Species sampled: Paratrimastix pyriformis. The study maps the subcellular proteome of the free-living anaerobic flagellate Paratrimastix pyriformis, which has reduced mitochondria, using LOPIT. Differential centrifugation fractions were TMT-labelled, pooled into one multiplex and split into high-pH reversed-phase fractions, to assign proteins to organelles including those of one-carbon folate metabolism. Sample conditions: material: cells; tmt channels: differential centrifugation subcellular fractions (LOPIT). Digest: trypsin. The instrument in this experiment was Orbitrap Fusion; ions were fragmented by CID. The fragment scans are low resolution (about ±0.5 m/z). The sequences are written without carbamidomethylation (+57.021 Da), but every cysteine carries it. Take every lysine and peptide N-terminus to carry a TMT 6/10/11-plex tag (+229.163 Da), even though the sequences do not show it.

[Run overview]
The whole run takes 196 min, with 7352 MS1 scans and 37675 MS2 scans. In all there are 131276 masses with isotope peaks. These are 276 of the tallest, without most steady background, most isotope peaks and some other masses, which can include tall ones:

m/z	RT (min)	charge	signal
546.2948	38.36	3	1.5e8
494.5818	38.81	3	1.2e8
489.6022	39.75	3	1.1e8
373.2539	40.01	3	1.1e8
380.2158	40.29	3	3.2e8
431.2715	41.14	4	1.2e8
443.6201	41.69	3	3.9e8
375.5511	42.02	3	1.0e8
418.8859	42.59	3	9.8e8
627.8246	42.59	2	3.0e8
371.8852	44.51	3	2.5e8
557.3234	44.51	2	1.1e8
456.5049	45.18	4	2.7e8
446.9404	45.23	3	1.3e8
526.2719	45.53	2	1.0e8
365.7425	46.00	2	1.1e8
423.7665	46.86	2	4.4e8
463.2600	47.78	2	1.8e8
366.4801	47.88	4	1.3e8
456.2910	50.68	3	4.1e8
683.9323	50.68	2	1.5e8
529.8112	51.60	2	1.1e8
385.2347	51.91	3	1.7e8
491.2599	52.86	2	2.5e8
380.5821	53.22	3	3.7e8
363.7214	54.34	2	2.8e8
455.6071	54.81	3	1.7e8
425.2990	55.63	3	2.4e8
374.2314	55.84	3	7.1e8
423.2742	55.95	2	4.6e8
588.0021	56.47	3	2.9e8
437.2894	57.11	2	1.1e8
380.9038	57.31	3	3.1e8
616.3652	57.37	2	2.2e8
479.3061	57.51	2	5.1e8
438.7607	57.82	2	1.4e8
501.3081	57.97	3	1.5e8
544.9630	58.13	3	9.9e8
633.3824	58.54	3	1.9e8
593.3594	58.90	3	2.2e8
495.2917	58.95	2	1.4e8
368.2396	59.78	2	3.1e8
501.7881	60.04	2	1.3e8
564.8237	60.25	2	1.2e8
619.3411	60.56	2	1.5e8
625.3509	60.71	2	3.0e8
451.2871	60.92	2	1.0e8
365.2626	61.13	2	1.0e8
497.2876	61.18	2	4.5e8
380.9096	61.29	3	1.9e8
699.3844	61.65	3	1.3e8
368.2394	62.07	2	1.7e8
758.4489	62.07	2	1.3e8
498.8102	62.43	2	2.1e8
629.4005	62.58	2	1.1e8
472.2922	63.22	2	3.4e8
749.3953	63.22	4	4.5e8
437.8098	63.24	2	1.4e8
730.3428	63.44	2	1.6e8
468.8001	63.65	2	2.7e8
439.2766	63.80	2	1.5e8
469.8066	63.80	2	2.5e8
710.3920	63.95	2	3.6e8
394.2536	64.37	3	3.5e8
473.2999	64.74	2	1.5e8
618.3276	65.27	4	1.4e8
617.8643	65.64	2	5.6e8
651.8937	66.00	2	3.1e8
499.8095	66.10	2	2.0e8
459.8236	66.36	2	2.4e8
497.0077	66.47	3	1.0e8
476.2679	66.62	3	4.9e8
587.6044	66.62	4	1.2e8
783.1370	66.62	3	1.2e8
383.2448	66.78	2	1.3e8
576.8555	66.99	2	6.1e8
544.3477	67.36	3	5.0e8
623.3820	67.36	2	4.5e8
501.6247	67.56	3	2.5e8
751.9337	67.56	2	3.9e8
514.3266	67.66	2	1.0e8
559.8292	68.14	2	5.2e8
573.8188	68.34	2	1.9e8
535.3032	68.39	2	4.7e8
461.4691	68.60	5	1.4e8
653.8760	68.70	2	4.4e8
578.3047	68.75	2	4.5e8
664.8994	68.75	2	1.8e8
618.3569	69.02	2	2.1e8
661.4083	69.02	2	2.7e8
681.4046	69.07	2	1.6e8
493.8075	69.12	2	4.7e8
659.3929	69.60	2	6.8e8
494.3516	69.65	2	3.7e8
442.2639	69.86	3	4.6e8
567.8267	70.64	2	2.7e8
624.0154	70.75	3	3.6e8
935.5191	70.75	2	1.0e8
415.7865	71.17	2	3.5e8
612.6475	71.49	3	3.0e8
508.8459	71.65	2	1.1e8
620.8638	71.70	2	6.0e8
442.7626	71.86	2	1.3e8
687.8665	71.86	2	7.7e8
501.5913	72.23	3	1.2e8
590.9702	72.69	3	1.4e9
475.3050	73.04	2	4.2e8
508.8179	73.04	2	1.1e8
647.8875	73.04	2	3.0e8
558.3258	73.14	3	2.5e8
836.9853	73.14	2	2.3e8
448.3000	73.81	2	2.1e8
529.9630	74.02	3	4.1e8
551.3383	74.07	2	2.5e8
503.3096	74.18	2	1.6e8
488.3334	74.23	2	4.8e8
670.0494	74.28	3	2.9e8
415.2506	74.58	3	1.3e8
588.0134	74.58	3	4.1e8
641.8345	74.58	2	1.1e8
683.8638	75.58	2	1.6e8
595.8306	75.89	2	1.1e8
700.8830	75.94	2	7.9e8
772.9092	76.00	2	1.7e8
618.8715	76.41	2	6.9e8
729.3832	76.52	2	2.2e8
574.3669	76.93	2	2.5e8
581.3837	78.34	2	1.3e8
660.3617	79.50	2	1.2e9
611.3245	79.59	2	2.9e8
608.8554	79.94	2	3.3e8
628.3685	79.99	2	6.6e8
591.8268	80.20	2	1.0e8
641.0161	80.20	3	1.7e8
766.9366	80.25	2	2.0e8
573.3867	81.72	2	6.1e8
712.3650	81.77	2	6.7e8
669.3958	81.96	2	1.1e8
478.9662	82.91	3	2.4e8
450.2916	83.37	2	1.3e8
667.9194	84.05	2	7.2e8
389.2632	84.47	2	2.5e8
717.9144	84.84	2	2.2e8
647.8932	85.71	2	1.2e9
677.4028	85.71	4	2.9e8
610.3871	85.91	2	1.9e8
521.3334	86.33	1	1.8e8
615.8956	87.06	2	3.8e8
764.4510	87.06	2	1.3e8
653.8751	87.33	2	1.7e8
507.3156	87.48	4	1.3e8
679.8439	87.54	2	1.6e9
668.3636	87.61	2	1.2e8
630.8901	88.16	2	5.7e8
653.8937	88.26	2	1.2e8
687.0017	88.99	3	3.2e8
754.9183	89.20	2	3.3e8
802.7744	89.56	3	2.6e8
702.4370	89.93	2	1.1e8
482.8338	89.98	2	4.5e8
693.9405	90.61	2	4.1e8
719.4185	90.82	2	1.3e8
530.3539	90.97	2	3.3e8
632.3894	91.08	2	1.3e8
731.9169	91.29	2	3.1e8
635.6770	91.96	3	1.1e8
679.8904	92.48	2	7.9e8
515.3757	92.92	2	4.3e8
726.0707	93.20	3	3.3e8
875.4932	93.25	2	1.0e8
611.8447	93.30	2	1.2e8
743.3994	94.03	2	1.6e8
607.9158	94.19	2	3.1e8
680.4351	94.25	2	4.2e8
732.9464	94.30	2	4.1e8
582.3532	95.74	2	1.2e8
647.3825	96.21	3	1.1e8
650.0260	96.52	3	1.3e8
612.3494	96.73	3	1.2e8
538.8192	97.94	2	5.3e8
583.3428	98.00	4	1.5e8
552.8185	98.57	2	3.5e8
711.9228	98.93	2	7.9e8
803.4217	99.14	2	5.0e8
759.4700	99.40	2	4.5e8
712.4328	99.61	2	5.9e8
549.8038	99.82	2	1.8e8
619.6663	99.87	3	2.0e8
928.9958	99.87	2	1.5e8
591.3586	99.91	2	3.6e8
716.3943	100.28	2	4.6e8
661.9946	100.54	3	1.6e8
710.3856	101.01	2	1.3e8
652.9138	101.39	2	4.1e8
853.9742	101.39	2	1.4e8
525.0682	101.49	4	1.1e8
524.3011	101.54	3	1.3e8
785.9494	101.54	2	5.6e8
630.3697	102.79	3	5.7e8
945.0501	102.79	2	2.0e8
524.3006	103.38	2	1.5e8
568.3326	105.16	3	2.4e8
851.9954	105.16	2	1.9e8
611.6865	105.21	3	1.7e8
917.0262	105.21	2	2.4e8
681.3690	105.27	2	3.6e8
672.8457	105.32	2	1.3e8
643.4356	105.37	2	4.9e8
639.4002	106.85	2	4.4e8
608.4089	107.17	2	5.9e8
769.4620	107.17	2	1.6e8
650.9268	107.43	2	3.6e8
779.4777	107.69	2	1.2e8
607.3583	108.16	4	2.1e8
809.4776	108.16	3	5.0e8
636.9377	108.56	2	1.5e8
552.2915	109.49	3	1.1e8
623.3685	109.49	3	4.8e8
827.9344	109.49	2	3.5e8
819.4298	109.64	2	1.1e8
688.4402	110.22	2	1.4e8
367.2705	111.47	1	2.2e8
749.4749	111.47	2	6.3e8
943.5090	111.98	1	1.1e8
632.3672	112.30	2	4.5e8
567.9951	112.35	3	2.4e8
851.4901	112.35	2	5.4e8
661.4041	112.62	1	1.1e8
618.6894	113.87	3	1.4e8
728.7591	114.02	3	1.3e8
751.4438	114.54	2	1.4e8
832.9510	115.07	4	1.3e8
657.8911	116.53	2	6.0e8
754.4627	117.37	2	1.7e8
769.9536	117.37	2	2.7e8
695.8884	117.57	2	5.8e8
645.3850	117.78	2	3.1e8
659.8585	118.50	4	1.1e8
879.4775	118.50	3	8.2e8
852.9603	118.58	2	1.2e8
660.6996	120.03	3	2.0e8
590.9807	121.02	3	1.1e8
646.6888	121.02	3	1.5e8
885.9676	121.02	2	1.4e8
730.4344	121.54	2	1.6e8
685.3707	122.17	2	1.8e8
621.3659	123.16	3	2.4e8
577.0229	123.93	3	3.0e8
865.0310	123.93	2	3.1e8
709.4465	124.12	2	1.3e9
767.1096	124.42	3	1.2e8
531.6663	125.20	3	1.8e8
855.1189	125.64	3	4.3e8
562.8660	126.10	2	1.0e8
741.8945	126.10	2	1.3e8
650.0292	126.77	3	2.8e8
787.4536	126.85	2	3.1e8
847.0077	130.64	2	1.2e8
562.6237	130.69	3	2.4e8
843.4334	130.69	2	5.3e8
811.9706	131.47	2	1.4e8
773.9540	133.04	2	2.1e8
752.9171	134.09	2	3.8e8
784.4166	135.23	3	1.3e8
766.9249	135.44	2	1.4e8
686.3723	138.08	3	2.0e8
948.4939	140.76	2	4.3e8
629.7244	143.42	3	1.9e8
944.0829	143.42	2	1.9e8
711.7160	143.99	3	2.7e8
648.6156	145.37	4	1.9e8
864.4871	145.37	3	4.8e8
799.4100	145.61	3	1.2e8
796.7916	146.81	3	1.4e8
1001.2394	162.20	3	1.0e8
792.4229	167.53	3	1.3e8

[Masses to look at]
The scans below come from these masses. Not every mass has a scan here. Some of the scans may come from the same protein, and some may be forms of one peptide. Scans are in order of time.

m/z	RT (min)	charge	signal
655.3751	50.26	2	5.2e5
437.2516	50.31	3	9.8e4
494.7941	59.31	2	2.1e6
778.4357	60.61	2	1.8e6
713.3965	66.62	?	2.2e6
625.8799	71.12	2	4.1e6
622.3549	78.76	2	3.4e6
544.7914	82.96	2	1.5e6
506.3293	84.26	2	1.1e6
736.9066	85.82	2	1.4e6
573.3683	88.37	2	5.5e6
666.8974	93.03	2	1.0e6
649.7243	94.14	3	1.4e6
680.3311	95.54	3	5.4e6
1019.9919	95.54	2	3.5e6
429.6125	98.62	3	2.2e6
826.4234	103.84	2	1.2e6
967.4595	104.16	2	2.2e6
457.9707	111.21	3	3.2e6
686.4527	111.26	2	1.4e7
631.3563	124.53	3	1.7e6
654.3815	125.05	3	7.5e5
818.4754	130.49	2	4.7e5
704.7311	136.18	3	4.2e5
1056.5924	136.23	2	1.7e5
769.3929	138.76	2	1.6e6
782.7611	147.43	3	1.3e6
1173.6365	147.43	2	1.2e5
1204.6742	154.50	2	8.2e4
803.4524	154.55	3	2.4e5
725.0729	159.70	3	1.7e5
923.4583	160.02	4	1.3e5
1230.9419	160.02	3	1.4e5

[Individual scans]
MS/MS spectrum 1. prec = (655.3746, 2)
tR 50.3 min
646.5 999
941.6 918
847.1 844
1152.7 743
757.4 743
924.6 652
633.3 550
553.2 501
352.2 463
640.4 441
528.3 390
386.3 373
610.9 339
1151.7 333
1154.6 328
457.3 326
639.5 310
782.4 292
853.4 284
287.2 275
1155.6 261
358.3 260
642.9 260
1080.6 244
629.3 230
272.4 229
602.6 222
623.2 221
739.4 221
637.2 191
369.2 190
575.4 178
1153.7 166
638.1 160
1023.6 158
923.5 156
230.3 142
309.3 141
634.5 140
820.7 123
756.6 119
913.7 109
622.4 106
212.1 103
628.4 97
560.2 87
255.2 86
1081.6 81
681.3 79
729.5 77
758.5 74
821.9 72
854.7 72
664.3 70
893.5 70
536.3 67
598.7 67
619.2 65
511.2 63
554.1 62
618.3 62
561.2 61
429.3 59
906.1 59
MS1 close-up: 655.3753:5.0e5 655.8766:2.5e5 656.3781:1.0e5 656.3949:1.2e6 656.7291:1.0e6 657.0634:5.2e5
Labelled peaks:
369.2 → y3
553.2 → y5
681.3 → y6
782.4 → y7
853.4 → y8
924.6 → y9
1023.6 → y10
287.2 → b1
386.3 → b2
457.3 → b3
528.3 → b4
629.3 → b5
757.4 → b6
854.7 → b7
941.6 → b8
255.2 → y2-17
536.3 → y5-17
664.3 → y6-17
739.4 → b6-18
923.5 → b8-18
358.3 → a2
429.3 → a3
729.5 → a6
646.5 → precursor-18^2+
554.1 → y5 13C
758.5 → b6 13C
What it could be:
* GVAATQPSPPR, firm
From: Autophagy-related protein 18 (PAPYR_7472, A0ABQ8UK71)

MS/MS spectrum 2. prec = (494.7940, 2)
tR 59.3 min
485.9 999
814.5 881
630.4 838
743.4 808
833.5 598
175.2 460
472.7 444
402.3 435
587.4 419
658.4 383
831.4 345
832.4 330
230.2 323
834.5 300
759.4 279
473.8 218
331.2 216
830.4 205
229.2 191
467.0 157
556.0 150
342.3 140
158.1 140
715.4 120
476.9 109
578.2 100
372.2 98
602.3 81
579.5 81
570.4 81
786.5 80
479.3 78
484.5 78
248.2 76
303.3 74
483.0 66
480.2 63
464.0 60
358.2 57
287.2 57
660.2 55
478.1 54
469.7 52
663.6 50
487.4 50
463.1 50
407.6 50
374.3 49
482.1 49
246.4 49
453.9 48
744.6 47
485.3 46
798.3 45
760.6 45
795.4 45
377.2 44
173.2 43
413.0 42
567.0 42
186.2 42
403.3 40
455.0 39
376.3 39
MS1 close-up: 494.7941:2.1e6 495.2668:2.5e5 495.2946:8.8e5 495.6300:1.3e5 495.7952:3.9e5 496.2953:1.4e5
Labelled peaks:
175.2 → y1
587.4 → y5
658.4 → y6
331.2 → b1
402.3 → b2
630.4 → b4
743.4 → b5
814.5 → b6
158.1 → y1-17
229.2 → y2-17
342.3 → y3-17
570.4 → y5-17
303.3 → a1
374.3 → a2
786.5 → a6
485.9 → precursor-18^2+
403.3 → b2 13C
What it could be:
* TAPMLAR, fair
From: Flavin reductase (PAPYR_4552, A0ABQ8UP58), if the peptide is right

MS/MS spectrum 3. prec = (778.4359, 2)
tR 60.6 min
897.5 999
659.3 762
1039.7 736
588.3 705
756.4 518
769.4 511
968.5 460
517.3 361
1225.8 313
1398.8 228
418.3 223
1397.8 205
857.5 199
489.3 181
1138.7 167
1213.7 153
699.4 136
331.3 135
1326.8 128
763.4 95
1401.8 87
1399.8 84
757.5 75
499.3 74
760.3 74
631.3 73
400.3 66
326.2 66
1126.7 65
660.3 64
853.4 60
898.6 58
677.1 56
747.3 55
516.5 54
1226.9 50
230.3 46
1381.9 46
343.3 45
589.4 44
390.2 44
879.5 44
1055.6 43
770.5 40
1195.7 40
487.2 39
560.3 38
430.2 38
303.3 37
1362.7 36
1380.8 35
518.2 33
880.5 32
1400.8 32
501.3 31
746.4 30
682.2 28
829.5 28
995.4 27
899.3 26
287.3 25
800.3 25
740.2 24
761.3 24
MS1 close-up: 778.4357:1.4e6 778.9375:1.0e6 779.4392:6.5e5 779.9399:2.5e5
Labelled peaks:
343.3 → y3
430.2 → y4
501.3 → y5
699.4 → y7
897.5 → y9
968.5 → y10
1039.7 → y11
1138.7 → y12
1225.8 → y13
331.3 → b1
418.3 → b2
517.3 → b3
588.3 → b4
659.3 → b5
756.4 → b6
857.5 → b7
1055.6 → b9
1126.7 → b10
1213.7 → b11
1381.9 → b13
326.2 → y3-17
879.5 → y9-18
400.3 → b2-18
499.3 → b3-18
1195.7 → b11-18
303.3 → a1
390.2 → a2
489.3 → a3
829.5 → a7
769.4 → precursor-18^2+
518.2 → b3 13C
589.4 → b4 13C
660.3 → b5 13C
757.5 → b6 13C
898.6 → y9 13C
1226.9 → y13 13C
What it could be:
* TSVAAPTPTASPAR, firm
From: Nuclear pore complex protein Nup98-Nup96 (PAPYR_6845, A0ABQ8ULG2)

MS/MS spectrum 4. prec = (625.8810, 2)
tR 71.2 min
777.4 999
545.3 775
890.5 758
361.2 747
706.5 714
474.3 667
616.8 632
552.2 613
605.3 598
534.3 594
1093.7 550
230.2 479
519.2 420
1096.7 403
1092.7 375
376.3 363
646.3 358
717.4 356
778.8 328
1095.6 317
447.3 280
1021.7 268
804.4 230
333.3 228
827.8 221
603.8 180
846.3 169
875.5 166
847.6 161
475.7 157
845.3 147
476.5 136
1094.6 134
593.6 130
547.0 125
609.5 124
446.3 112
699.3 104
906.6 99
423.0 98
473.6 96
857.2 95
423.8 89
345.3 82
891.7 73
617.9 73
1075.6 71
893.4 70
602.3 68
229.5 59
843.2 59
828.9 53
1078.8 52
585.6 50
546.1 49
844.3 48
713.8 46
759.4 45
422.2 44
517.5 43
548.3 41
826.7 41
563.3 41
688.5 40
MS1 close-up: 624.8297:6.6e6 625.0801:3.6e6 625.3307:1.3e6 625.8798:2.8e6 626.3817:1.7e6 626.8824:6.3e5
Labelled peaks:
376.3 → y1
447.3 → y2
534.3 → y3
605.3 → y4
706.5 → y5
777.4 → y6
890.5 → y7
361.2 → b1
474.3 → b2
545.3 → b3
646.3 → b4
717.4 → b5
804.4 → b6
875.5 → b7
759.4 → y6-18
699.3 → b5-18
333.3 → a1
446.3 → a2
616.8 → precursor-18^2+
546.1 → b3 13C
What it could be:
* MLATASAK, firm
From: Autophagy-related protein 18 (PAPYR_7472, A0ABQ8UK71)

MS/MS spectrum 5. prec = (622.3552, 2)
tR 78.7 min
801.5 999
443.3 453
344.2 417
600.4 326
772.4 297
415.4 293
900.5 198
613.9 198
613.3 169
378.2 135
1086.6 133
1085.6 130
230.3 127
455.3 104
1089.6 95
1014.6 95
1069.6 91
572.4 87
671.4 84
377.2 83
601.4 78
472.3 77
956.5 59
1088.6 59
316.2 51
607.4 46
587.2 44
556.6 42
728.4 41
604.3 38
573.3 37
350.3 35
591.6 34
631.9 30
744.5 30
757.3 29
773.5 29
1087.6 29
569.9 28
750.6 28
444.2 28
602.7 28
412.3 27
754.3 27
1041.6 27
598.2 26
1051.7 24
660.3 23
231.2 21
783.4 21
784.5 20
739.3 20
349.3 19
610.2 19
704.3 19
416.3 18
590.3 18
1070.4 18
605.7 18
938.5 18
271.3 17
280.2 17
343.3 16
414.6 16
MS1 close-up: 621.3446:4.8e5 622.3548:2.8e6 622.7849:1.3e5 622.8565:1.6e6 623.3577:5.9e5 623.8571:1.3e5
Labelled peaks:
472.3 → y4
801.5 → y7
900.5 → y8
344.2 → b1
443.3 → b2
671.4 → b4
772.4 → b5
956.5 → b7
1069.6 → b8
455.3 → y4-17
783.4 → y7-18
754.3 → b5-18
1051.7 → b8-18
316.2 → a1
415.4 → a2
744.5 → a5
1041.6 → a8
613.3 → precursor-18^2+
444.2 → b2 13C
773.5 → b5 13C
What it could be:
* NVPMTPSLR, firm
From: THH1/TOM1/TOM3 domain-containing protein (PAPYR_8429, A0ABQ8UAQ6)

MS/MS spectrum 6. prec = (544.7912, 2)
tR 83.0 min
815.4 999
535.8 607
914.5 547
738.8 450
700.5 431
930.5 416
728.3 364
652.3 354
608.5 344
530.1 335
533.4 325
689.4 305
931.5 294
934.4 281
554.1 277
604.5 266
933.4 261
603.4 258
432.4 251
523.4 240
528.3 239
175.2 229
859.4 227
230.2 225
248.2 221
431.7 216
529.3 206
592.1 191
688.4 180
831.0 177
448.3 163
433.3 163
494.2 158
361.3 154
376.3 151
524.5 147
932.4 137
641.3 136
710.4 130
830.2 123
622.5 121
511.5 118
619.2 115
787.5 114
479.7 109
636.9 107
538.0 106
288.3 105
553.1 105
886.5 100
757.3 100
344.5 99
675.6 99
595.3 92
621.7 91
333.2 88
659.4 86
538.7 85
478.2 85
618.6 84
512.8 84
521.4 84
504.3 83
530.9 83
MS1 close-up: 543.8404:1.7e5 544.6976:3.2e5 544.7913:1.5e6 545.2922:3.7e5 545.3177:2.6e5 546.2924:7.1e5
Labelled peaks:
175.2 → y1
494.2 → y4
641.3 → y5
728.3 → y6
361.3 → b1
448.3 → b2
595.3 → b3
652.3 → b4
815.4 → b5
914.5 → b6
710.4 → y6-18
333.2 → a1
535.8 → precursor-18^2+
What it could be:
* MSFGYVR, good
From: Cation efflux protein transmembrane domain-containing protein (PAPYR_6165, A0ABQ8UG05)

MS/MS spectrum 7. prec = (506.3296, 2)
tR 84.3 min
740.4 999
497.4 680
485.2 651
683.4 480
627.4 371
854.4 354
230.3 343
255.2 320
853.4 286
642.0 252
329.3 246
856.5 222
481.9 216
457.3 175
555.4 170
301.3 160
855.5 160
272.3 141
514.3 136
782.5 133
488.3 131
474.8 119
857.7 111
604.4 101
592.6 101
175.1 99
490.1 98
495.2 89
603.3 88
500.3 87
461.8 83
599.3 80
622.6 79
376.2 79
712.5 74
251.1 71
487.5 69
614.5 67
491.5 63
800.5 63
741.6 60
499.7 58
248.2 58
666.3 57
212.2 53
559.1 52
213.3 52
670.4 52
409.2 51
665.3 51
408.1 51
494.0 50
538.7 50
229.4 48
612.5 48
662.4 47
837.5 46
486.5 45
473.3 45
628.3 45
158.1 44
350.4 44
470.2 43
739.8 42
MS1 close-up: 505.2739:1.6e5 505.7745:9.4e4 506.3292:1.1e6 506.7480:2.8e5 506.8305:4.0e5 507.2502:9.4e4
Labelled peaks:
175.1 → y1
272.3 → y2
555.4 → y5
683.4 → y6
329.3 → b1
457.3 → b2
514.3 → b3
627.4 → b4
740.4 → b5
837.5 → b6
158.1 → y1-17
255.2 → y2-17
666.3 → y6-17
301.3 → a1
712.5 → a5
497.4 → precursor-18^2+
628.3 → b4 13C
741.6 → b5 13C
What it could be:
* VQGLLPR, firm
From: Nuclear pore complex protein Nup98-Nup96 (PAPYR_6845, A0ABQ8ULG2)

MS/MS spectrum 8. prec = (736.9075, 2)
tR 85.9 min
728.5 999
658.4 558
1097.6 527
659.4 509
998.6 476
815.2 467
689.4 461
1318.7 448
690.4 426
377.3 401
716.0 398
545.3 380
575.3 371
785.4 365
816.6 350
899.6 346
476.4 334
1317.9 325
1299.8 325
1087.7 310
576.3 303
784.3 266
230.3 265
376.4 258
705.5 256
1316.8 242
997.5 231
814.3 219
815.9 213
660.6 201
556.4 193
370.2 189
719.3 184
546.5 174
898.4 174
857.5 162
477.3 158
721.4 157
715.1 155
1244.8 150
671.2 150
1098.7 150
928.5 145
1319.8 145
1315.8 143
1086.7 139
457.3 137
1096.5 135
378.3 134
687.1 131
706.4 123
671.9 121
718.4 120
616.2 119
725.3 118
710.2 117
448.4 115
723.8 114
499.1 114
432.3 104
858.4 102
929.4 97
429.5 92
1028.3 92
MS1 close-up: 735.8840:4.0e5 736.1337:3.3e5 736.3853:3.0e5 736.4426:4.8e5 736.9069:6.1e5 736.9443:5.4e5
Labelled peaks:
616.2 → y6
687.1 → y7
784.3 → y8
898.4 → y9
997.5 → y10
1096.5 → y11
377.3 → b1
476.4 → b2
575.3 → b3
689.4 → b4
857.5 → b6
1086.7 → b9
370.2 → y3-17
448.4 → a2
378.3 → b1 13C
858.4 → b6 13C
What it could be:
* FVVNPATGAPDR, firm
From: E3 ubiquitin-protein ligase (PAPYR_2311, A0ABQ8UQ38)

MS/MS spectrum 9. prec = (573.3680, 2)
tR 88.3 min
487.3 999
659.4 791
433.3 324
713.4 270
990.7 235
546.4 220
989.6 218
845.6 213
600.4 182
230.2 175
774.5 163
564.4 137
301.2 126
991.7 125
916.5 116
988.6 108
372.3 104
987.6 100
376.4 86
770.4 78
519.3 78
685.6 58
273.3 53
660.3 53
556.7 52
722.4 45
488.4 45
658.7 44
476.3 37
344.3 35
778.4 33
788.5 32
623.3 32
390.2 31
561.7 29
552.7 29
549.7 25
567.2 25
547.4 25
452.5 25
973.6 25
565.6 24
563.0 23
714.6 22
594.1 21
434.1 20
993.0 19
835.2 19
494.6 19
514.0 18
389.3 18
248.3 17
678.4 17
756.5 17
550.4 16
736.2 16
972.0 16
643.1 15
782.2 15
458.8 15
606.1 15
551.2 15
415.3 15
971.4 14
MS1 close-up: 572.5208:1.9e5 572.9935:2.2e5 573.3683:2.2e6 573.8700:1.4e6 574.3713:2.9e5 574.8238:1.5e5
Labelled peaks:
376.4 → y1
433.3 → y2
546.4 → y3
659.4 → y4
774.5 → y5
845.6 → y6
301.2 → b1
372.3 → b2
487.3 → b3
600.4 → b4
713.4 → b5
770.4 → b6
273.3 → a1
344.3 → a2
564.4 → precursor-18^2+
488.4 → b3 13C
547.4 → y3 13C
660.3 → y4 13C
What it could be:
* AADLLGK, firm
From: Uncharacterized protein (PAPYR_7, A0ABQ8UVB7)

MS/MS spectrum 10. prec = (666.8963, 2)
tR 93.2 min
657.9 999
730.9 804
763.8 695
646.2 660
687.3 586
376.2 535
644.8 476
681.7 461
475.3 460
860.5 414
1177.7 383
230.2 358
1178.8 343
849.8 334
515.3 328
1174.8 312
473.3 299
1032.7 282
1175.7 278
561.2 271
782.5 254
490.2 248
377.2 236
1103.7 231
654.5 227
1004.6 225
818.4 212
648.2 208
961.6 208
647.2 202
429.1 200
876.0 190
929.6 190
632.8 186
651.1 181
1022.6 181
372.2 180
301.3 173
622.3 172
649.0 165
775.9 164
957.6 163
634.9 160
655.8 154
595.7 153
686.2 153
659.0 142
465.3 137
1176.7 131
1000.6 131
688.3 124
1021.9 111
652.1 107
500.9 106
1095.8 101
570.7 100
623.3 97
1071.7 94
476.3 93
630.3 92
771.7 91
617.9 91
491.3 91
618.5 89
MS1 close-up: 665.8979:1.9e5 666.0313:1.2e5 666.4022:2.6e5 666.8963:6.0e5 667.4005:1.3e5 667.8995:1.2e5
Labelled peaks:
860.5 → y8
961.6 → y9
1032.7 → y10
301.3 → b1
372.2 → b2
473.3 → b3
782.5 → b6
929.6 → b7
1000.6 → b8
1071.7 → b9
657.9 → precursor-18^2+
What it could be:
* AATPVLFAASR, firm
From: Cation efflux protein transmembrane domain-containing protein (PAPYR_6165, A0ABQ8UG05)

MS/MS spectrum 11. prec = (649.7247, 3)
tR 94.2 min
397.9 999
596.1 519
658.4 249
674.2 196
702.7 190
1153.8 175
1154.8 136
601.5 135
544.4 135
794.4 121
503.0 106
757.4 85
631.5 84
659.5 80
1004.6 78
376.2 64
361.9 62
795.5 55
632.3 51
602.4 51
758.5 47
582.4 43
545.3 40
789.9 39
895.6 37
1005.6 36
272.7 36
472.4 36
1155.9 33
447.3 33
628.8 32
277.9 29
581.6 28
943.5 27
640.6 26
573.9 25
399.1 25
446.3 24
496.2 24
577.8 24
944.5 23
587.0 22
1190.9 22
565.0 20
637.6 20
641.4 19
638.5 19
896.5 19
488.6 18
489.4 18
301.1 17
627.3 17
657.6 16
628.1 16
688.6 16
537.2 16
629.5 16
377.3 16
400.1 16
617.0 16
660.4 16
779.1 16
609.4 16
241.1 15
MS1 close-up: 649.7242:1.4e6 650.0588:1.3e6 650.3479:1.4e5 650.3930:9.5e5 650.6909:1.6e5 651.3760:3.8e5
Labelled peaks:
376.2 → y1
447.3 → y2
544.4 → y3
272.7 → y3^2+
601.5 → y4
658.4 → y5
757.4 → y6
943.5 → y7
472.4 → y7^2+
1153.8 → y9
582.4 → b3
794.4 → b5
397.9 → b5^2+
446.3 → b6^2+
1004.6 → b7
503.0 → b7^2+
596.1 → b8^2+
674.2 → b10^2+
702.7 → b11^2+
377.3 → y1 13C
545.3 → y3 13C
602.4 → y4 13C
659.5 → y5 13C
758.5 → y6 13C
795.5 → b5 13C
1005.6 → b7 13C
1154.8 → y9 13C
What it could be:
* RPVPDPIWVGGPAK, firm
From: Nuclear pore complex protein Nup98-Nup96 (PAPYR_6845, A0ABQ8ULG2)

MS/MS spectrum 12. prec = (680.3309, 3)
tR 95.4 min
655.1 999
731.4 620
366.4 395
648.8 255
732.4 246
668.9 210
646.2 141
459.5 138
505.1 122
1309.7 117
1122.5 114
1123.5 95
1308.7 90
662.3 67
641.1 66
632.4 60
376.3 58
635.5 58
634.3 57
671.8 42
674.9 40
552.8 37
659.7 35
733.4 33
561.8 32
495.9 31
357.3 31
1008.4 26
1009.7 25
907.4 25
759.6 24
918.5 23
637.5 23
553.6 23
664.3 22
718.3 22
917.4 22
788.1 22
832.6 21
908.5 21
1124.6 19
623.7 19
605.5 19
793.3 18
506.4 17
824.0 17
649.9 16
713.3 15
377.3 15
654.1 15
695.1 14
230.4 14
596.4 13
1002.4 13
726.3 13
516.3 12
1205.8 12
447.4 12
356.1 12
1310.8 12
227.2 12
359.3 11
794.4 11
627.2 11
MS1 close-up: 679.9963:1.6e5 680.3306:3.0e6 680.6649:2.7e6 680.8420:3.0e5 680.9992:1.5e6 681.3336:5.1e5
Labelled peaks:
376.3 → y1
634.3 → y3
731.4 → y4
366.4 → y4^2+
917.4 → y5
459.5 → y5^2+
664.3 → b4
907.4 → b6
1008.4 → b7
1122.5 → b8
561.8 → b8^2+
1308.7 → b9
655.1 → b9^2+
832.6 → b12^2+
495.9 → b7-18^2+
552.8 → b8-18^2+
505.1 → b7^2+ or y2
377.3 → y1 13C
732.4 → y4 13C
1123.5 → b8 13C
What it could be:
* GDFDENTNWPEEK, firm
From: Vacuolar protein sorting-associated protein 29 (PAPYR_1589, A0ABQ8URZ9)

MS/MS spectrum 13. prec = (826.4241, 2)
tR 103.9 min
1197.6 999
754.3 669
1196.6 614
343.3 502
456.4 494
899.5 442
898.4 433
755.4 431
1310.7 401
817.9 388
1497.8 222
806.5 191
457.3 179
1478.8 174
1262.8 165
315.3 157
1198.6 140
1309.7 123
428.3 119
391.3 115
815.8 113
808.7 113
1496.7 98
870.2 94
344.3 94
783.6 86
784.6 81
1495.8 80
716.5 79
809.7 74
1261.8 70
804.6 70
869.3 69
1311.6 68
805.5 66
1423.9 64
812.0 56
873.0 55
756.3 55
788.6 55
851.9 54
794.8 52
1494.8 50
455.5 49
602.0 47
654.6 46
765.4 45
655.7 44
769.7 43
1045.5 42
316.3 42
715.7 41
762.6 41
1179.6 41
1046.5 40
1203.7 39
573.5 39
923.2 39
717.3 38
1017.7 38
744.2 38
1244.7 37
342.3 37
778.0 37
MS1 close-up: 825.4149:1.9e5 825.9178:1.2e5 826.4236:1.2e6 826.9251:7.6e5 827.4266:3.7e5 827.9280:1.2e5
Labelled peaks:
391.3 → y3
754.3 → y6
869.3 → y7
1196.6 → y10
1309.7 → y11
343.3 → b1
456.4 → b2
654.6 → b4
783.6 → b5
898.4 → b6
1045.5 → b7
1261.8 → b9
1179.6 → y10-17
765.4 → b5-18
315.3 → a1
428.3 → a2
1017.7 → a7
817.9 → precursor-18^2+
457.3 → b2 13C
What it could be:
* LLPTEDFSESER, firm
From: E3 ubiquitin-protein ligase (PAPYR_2311, A0ABQ8UQ38)

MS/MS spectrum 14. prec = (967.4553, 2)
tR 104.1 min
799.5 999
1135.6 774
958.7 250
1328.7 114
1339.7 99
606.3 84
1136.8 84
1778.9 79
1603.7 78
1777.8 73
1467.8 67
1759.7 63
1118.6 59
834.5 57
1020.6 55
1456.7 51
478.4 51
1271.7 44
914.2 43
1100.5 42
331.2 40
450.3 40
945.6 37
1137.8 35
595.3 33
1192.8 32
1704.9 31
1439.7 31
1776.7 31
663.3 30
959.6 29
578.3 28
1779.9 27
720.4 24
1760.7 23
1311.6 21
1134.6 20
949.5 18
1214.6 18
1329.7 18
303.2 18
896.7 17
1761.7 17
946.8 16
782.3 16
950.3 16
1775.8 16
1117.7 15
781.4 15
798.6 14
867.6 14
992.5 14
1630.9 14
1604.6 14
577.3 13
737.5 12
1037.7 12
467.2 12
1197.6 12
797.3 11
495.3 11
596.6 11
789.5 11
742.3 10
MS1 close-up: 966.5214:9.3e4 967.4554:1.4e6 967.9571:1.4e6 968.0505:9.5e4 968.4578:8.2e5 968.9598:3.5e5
Labelled peaks:
595.3 → y4
799.5 → y6
1100.5 → y8
1271.7 → y10
1328.7 → y11
1456.7 → y12
1603.7 → y13
331.2 → b1
478.4 → b2
606.3 → b3
720.4 → b5
834.5 → b6
1020.6 → b7
1135.6 → b8
1339.7 → b10
1467.8 → b11
1759.7 → b13
1118.6 → b8-17
303.2 → a1
958.7 → precursor-18^2+
1136.8 → b8 13C
1329.7 → y11 13C
1604.6 → y13 13C
1760.7 → b13 13C
What it could be:
* TFQGGNWDGFQYER, firm
From: Nedd8 conjugating enzyme (PAPYR_7503, A0ABQ8UCY5)

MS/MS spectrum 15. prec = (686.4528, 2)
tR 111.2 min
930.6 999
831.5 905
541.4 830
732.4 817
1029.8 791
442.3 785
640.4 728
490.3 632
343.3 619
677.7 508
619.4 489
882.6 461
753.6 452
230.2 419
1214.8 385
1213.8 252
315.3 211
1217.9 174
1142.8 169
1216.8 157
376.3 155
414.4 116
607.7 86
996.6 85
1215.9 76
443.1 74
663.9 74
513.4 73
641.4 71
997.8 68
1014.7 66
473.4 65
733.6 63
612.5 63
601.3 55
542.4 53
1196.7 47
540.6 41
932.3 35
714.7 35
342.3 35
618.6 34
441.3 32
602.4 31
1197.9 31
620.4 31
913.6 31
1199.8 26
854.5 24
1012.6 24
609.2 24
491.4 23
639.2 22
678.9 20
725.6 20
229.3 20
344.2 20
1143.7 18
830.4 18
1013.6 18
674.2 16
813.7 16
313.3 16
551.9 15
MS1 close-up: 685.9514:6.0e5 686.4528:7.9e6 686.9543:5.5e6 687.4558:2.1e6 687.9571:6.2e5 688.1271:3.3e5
Labelled peaks:
376.3 → y1
490.3 → y2
619.4 → y3
732.4 → y4
831.5 → y5
930.6 → y6
1029.8 → y7
343.3 → b1
442.3 → b2
541.4 → b3
640.4 → b4
753.6 → b5
882.6 → b6
996.6 → b7
473.4 → y2-17
601.3 → y3-18
913.6 → y6-17
1012.6 → y7-17
315.3 → a1
414.4 → a2
513.4 → a3
612.5 → a4
677.7 → precursor-18^2+
491.4 → y2 13C
542.4 → b3 13C
620.4 → y3 13C
641.4 → b4 13C
997.8 → b7 13C
1013.6 → y7-17 13C
What it could be:
* LVVVLENK, firm
From: Autophagy-related protein 18 (PAPYR_7472, A0ABQ8UK71)

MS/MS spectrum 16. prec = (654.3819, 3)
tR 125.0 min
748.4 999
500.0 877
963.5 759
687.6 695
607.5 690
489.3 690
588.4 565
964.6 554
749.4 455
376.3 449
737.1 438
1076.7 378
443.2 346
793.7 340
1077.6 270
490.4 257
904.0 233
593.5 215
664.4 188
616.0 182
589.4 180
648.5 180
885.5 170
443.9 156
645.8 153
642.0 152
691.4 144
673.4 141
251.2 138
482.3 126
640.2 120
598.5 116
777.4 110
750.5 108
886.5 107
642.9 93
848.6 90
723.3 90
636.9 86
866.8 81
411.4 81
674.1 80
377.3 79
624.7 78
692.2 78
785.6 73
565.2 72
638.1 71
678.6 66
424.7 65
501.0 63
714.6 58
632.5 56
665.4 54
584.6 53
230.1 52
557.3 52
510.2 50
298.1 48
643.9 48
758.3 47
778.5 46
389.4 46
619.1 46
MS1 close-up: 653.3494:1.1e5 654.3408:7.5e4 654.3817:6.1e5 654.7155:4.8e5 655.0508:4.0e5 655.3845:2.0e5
Labelled peaks:
376.3 → y1
489.3 → y2
588.4 → y3
748.4 → y4
885.5 → y5
443.2 → y5^2+
500.0 → y6^2+
557.3 → y7^2+
565.2 → b3
664.4 → b4
777.4 → b5
848.6 → b6
424.7 → b6^2+
963.5 → b7
482.3 → b7^2+
1076.7 → b8
607.5 → b9^2+
687.6 → b10^2+
737.1 → b11^2+
793.7 → b12^2+
598.5 → b9-18^2+
648.5 → precursor-18^3+
377.3 → y1 13C
490.4 → y2 13C
589.4 → y3 13C
665.4 → b4 13C
749.4 → y4 13C
778.5 → b5 13C
886.5 → y5 13C
964.6 → b7 13C
1077.6 → b8 13C
What it could be:
* YTAVLADLHCVLK, firm
From: E3 ubiquitin-protein ligase (PAPYR_2311, A0ABQ8UQ38)

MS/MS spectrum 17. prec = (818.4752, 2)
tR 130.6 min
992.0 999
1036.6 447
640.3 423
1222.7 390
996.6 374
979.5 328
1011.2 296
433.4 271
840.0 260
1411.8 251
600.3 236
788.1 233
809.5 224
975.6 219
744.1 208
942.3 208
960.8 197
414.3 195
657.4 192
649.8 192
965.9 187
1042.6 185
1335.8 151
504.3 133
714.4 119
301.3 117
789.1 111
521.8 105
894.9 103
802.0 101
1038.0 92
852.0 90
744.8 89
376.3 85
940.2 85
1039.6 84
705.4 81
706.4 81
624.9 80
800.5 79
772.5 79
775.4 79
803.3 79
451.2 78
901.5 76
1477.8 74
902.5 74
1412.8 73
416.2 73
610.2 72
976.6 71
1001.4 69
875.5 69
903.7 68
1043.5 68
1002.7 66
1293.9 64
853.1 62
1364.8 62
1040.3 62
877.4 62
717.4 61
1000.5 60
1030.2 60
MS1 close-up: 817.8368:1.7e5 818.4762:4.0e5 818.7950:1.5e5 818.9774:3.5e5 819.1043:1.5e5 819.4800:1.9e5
Labelled peaks:
640.3 → y6
979.5 → y9
1036.6 → y10
1222.7 → y11
1335.8 → y12
301.3 → b1
414.3 → b2
600.3 → b3
657.4 → b4
996.6 → b7
1293.9 → b10
1364.8 → b11
376.3 → y7-18^2+
809.5 → precursor-18^2+
What it could be:
* ALWGPLEPLSAPR, firm
From: Nuclear pore complex protein Nup98-Nup96 (PAPYR_6845, A0ABQ8ULG2)

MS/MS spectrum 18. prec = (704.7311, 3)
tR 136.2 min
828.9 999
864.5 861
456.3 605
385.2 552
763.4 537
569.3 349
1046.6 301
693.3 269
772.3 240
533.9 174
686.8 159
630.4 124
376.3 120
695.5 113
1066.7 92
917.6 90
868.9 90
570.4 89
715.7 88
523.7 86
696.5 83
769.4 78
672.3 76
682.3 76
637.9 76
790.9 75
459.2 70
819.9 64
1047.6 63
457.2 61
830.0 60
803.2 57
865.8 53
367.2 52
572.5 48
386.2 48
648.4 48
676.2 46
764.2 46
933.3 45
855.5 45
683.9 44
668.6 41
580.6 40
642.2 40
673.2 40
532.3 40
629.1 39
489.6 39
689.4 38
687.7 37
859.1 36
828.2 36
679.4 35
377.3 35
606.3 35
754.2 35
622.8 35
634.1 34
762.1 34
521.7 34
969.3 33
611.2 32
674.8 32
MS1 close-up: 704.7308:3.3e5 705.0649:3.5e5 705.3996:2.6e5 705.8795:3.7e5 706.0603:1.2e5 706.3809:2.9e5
Labelled peaks:
385.2 → y3
456.3 → y4
569.3 → y5
682.3 → y6
769.4 → y7
1066.7 → y10
533.9 → y10^2+
630.4 → b4
917.6 → b7
1046.6 → b8
715.7 → b12^2+
772.3 → b13^2+
828.9 → b14^2+
864.5 → b15^2+
763.4 → b13-18^2+
386.2 → y3 13C
457.2 → y4 13C
570.4 → y5 13C
1047.6 → b8 13C
What it could be:
* SLSLATDEPAESLIAPLR, firm
From: F-box domain-containing protein (PAPYR_4465, A0ABQ8UN40)

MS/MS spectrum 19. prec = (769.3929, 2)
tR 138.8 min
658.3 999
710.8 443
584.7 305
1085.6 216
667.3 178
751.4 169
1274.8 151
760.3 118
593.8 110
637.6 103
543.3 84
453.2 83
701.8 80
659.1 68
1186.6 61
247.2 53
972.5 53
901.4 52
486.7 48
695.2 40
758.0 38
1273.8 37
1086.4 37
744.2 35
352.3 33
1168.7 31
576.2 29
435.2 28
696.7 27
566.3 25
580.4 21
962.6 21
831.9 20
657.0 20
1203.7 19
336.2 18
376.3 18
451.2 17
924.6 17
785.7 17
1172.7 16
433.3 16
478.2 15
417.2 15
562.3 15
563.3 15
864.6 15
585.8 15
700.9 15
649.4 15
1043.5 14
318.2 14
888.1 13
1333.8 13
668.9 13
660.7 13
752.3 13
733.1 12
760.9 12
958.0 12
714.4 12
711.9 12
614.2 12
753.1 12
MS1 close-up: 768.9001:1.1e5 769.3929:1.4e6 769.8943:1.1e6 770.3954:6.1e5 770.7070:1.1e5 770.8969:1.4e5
Labelled peaks:
352.3 → y3
453.2 → y4
566.3 → y5
637.6 → y6
962.6 → y9
576.2 → b3
901.4 → b6
972.5 → b7
1085.6 → b8
1186.6 → b9
435.2 → y4-18
1168.7 → b9-18
744.2 → a5
760.3 → precursor-18^2+
What it could be:
* EGCPVEAITFSV, firm
From: Flavin reductase (PAPYR_4552, A0ABQ8UP58)

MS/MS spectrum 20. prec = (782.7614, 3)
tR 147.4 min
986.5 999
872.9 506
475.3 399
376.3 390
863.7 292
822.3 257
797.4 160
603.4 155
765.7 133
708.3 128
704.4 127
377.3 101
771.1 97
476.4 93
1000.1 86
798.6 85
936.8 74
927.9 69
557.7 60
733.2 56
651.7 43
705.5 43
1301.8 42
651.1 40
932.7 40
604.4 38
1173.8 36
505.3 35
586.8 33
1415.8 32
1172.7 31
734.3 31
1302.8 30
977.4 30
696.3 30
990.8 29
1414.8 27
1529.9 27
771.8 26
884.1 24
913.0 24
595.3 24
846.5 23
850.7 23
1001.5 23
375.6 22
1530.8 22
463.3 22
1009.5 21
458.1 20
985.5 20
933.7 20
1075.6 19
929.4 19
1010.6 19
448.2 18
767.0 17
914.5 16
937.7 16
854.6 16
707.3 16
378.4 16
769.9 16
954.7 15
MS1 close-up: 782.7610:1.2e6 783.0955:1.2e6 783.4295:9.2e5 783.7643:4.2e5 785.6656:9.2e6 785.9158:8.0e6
Labelled peaks:
376.3 → y1
475.3 → y2
603.4 → y3
704.4 → y4
932.7 → y6
985.5 → y15^2+
595.3 → b3
696.3 → b4
797.4 → b5
1009.5 → b7
1172.7 → b8
586.8 → b8^2+
1414.8 → b10
708.3 → b10^2+
1529.9 → b11
765.7 → b11^2+
822.3 → b12^2+
872.9 → b13^2+
863.7 → b13-18^2+
476.4 → y2 13C
604.4 → y3 13C
705.5 → y4 13C
798.6 → b5 13C
933.7 → y6 13C
1530.8 → b11 13C
What it could be:
* FAFTTPDYEIDLTQVK, firm
From: mRNA 5'-phosphatase (PAPYR_3204, A0ABQ8UN10)

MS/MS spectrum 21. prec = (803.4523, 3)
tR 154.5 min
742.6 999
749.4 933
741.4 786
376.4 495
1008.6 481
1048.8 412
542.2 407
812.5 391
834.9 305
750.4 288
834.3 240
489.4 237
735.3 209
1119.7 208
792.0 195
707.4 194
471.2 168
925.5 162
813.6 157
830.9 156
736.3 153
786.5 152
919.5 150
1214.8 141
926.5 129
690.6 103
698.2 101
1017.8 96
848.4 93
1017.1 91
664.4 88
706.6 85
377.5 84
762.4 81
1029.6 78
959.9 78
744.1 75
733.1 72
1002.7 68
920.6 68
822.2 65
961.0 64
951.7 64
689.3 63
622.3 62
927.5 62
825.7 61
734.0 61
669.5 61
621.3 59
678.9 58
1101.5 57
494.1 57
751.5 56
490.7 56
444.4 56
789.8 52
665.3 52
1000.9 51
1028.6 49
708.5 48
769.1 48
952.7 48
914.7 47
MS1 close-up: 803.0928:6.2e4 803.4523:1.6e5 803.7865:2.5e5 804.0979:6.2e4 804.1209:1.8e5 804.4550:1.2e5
Labelled peaks:
444.4 → y4
741.4 → y7
812.5 → y8
925.5 → y9
830.9 → y17^2+
951.7 → y19^2+
749.4 → b4
742.6 → b12^2+
834.9 → b14^2+
669.5 → b10-18^2+
1002.7 → b18-18^2+
750.4 → b4 13C
813.6 → y8 13C
What it could be:
* NYLEPPPSDLGALAPLSGVLR, good
From: F-box domain-containing protein (PAPYR_4465, A0ABQ8UN40)

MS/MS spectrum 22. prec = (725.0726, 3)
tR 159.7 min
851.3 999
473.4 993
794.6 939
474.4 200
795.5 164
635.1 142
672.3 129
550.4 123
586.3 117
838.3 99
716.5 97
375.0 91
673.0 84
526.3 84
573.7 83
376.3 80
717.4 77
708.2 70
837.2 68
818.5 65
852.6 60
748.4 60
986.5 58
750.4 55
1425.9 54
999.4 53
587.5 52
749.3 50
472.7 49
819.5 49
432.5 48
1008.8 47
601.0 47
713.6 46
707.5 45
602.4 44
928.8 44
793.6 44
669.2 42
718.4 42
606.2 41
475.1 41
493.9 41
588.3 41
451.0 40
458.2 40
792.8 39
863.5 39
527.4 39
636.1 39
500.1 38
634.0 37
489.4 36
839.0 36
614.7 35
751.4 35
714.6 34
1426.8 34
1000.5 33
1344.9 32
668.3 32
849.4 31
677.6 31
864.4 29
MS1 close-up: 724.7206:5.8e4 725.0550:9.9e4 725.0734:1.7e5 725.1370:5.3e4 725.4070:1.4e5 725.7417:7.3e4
Labelled peaks:
376.3 → y1
473.4 → y2
586.3 → y3
818.5 → b5
986.5 → b7
493.9 → b7^2+
550.4 → b8^2+
672.3 → b10^2+
794.6 → b12^2+
851.3 → b13^2+
526.3 → b3-17
474.4 → y2 13C
527.4 → b3-17 13C
587.5 → y3 13C
What it could be:
* LSLDCPALEDLMLPK, good
From: F-box domain-containing protein (PAPYR_9038, A0ABQ8U9B8)

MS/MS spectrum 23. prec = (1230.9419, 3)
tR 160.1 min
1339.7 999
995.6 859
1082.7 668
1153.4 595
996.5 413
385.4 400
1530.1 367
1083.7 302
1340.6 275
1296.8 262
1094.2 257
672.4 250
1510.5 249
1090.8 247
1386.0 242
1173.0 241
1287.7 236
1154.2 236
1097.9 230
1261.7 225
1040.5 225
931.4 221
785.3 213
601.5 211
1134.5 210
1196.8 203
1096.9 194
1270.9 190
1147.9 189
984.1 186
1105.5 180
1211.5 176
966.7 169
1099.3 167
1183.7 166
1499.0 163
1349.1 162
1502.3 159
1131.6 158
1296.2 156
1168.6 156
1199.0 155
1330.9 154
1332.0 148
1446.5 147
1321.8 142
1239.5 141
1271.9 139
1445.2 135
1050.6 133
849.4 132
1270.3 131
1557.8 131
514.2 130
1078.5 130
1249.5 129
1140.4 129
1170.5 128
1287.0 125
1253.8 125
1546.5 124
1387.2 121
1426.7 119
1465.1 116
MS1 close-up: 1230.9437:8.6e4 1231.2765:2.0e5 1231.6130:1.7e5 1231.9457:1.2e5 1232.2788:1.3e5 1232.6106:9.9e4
Labelled peaks:
385.4 → y3
514.2 → y4
601.5 → y5
672.4 → y6
995.6 → y9
1082.7 → y10
1270.9 → y12
1499.0 → y14
931.4 → b6
1078.5 → b7
1339.7 → b9
984.1 → b15^2+
1040.5 → b16^2+
1096.9 → b17^2+
1153.4 → b18^2+
1211.5 → b19^2+
1261.7 → b20^2+
1349.1 → b22^2+
1510.5 → b25^2+
1253.8 → y12-17
1296.2 → b21-18^2+
996.5 → y9 13C
1083.7 → y10 13C
1271.9 → y12 13C
1340.6 → b9 13C
What it could be:
* APEDCEFCTPQTSDVLLLDTSSPLLASEPLR, good
From: E3 ubiquitin-protein ligase (PAPYR_2311, A0ABQ8UQ38)

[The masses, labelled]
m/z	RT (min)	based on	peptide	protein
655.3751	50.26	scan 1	GVAATQPSPPR	Autophagy-related protein 18 (A0ABQ8UK71)
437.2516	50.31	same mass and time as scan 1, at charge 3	GVAATQPSPPR	Autophagy-related protein 18 (A0ABQ8UK71)
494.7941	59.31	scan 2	TAPMLAR (uncertain)	Flavin reductase (A0ABQ8UP58), if the peptide is right
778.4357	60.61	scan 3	TSVAAPTPTASPAR	Nuclear pore complex protein Nup98-Nup96 (A0ABQ8ULG2)
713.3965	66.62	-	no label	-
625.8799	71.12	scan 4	MLATASAK	Autophagy-related protein 18 (A0ABQ8UK71)
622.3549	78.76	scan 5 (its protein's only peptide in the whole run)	NVPMTPSLR	THH1/TOM1/TOM3 domain-containing protein (A0ABQ8UAQ6) (rests on one peptide)
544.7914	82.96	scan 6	MSFGYVR	Cation efflux protein transmembrane domain-containing protein (A0ABQ8UG05)
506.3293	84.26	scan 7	VQGLLPR	Nuclear pore complex protein Nup98-Nup96 (A0ABQ8ULG2)
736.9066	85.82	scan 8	FVVNPATGAPDR	E3 ubiquitin-protein ligase (A0ABQ8UQ38)
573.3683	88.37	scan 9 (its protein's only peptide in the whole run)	AADLLGK	Uncharacterized protein (A0ABQ8UVB7) (rests on one peptide)
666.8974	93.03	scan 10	AATPVLFAASR	Cation efflux protein transmembrane domain-containing protein (A0ABQ8UG05)
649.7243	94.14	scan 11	RPVPDPIWVGGPAK	Nuclear pore complex protein Nup98-Nup96 (A0ABQ8ULG2)
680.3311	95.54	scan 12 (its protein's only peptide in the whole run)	GDFDENTNWPEEK	Vacuolar protein sorting-associated protein 29 (A0ABQ8URZ9) (rests on one peptide)
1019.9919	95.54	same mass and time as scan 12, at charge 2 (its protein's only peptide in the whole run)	GDFDENTNWPEEK	Vacuolar protein sorting-associated protein 29 (A0ABQ8URZ9) (rests on one peptide)
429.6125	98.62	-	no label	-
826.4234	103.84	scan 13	LLPTEDFSESER	E3 ubiquitin-protein ligase (A0ABQ8UQ38)
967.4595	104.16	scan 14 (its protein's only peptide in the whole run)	TFQGGNWDGFQYER	Nedd8 conjugating enzyme (A0ABQ8UCY5) (rests on one peptide)
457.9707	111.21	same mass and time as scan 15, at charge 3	LVVVLENK	Autophagy-related protein 18 (A0ABQ8UK71)
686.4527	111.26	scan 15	LVVVLENK	Autophagy-related protein 18 (A0ABQ8UK71)
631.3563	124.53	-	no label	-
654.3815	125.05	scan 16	YTAVLADLHCVLK	E3 ubiquitin-protein ligase (A0ABQ8UQ38)
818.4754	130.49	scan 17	ALWGPLEPLSAPR	Nuclear pore complex protein Nup98-Nup96 (A0ABQ8ULG2)
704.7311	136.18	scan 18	SLSLATDEPAESLIAPLR	F-box domain-containing protein (A0ABQ8UN40)
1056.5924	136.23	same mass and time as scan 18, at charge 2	SLSLATDEPAESLIAPLR	F-box domain-containing protein (A0ABQ8UN40)
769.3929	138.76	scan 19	EGCPVEAITFSV	Flavin reductase (A0ABQ8UP58)
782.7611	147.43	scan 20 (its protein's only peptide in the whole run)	FAFTTPDYEIDLTQVK	mRNA 5'-phosphatase (A0ABQ8UN10) (rests on one peptide)
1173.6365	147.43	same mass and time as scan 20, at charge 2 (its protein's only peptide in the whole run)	FAFTTPDYEIDLTQVK	mRNA 5'-phosphatase (A0ABQ8UN10) (rests on one peptide)
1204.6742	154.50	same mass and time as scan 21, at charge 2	NYLEPPPSDLGALAPLSGVLR	F-box domain-containing protein (A0ABQ8UN40)
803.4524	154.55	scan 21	NYLEPPPSDLGALAPLSGVLR	F-box domain-containing protein (A0ABQ8UN40)
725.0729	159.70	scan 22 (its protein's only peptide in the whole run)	LSLDCPALEDLMLPK	F-box domain-containing protein (A0ABQ8U9B8) (rests on one peptide)
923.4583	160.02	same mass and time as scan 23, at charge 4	APEDCEFCTPQTSDVLLLDTSSPLLASEPLR	E3 ubiquitin-protein ligase (A0ABQ8UQ38)
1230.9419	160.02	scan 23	APEDCEFCTPQTSDVLLLDTSSPLLASEPLR	E3 ubiquitin-protein ligase (A0ABQ8UQ38)

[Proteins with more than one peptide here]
- Scans 1, 4 and 15: 3 peptides of Autophagy-related protein 18 (PAPYR_7472, A0ABQ8UK71). These scans cover residues 110-117, 204-214 and 236-243 of its 377 residues.
- Scans 3, 7, 11 and 17: 4 peptides of Nuclear pore complex protein Nup98-Nup96 (PAPYR_6845, A0ABQ8ULG2). These scans cover residues 851-864, 1832-1845, 1964-1976 and 2586-2592 of its 2661 residues.
- Scans 6 and 10: 2 peptides of Cation efflux protein transmembrane domain-containing protein (PAPYR_6165, A0ABQ8UG05). These scans cover residues 429-435 and 630-640 of its 1046 residues.
- Scans 8, 13, 16 and 23: 4 peptides of E3 ubiquitin-protein ligase (PAPYR_2311, A0ABQ8UQ38). These scans cover residues 624-667, 733-744 and 2215-2226 of its 2555 residues.
- Scans 18 and 21: 2 peptides of F-box domain-containing protein (PAPYR_4465, A0ABQ8UN40). These scans cover residues 202-222 and 315-332 of its 716 residues.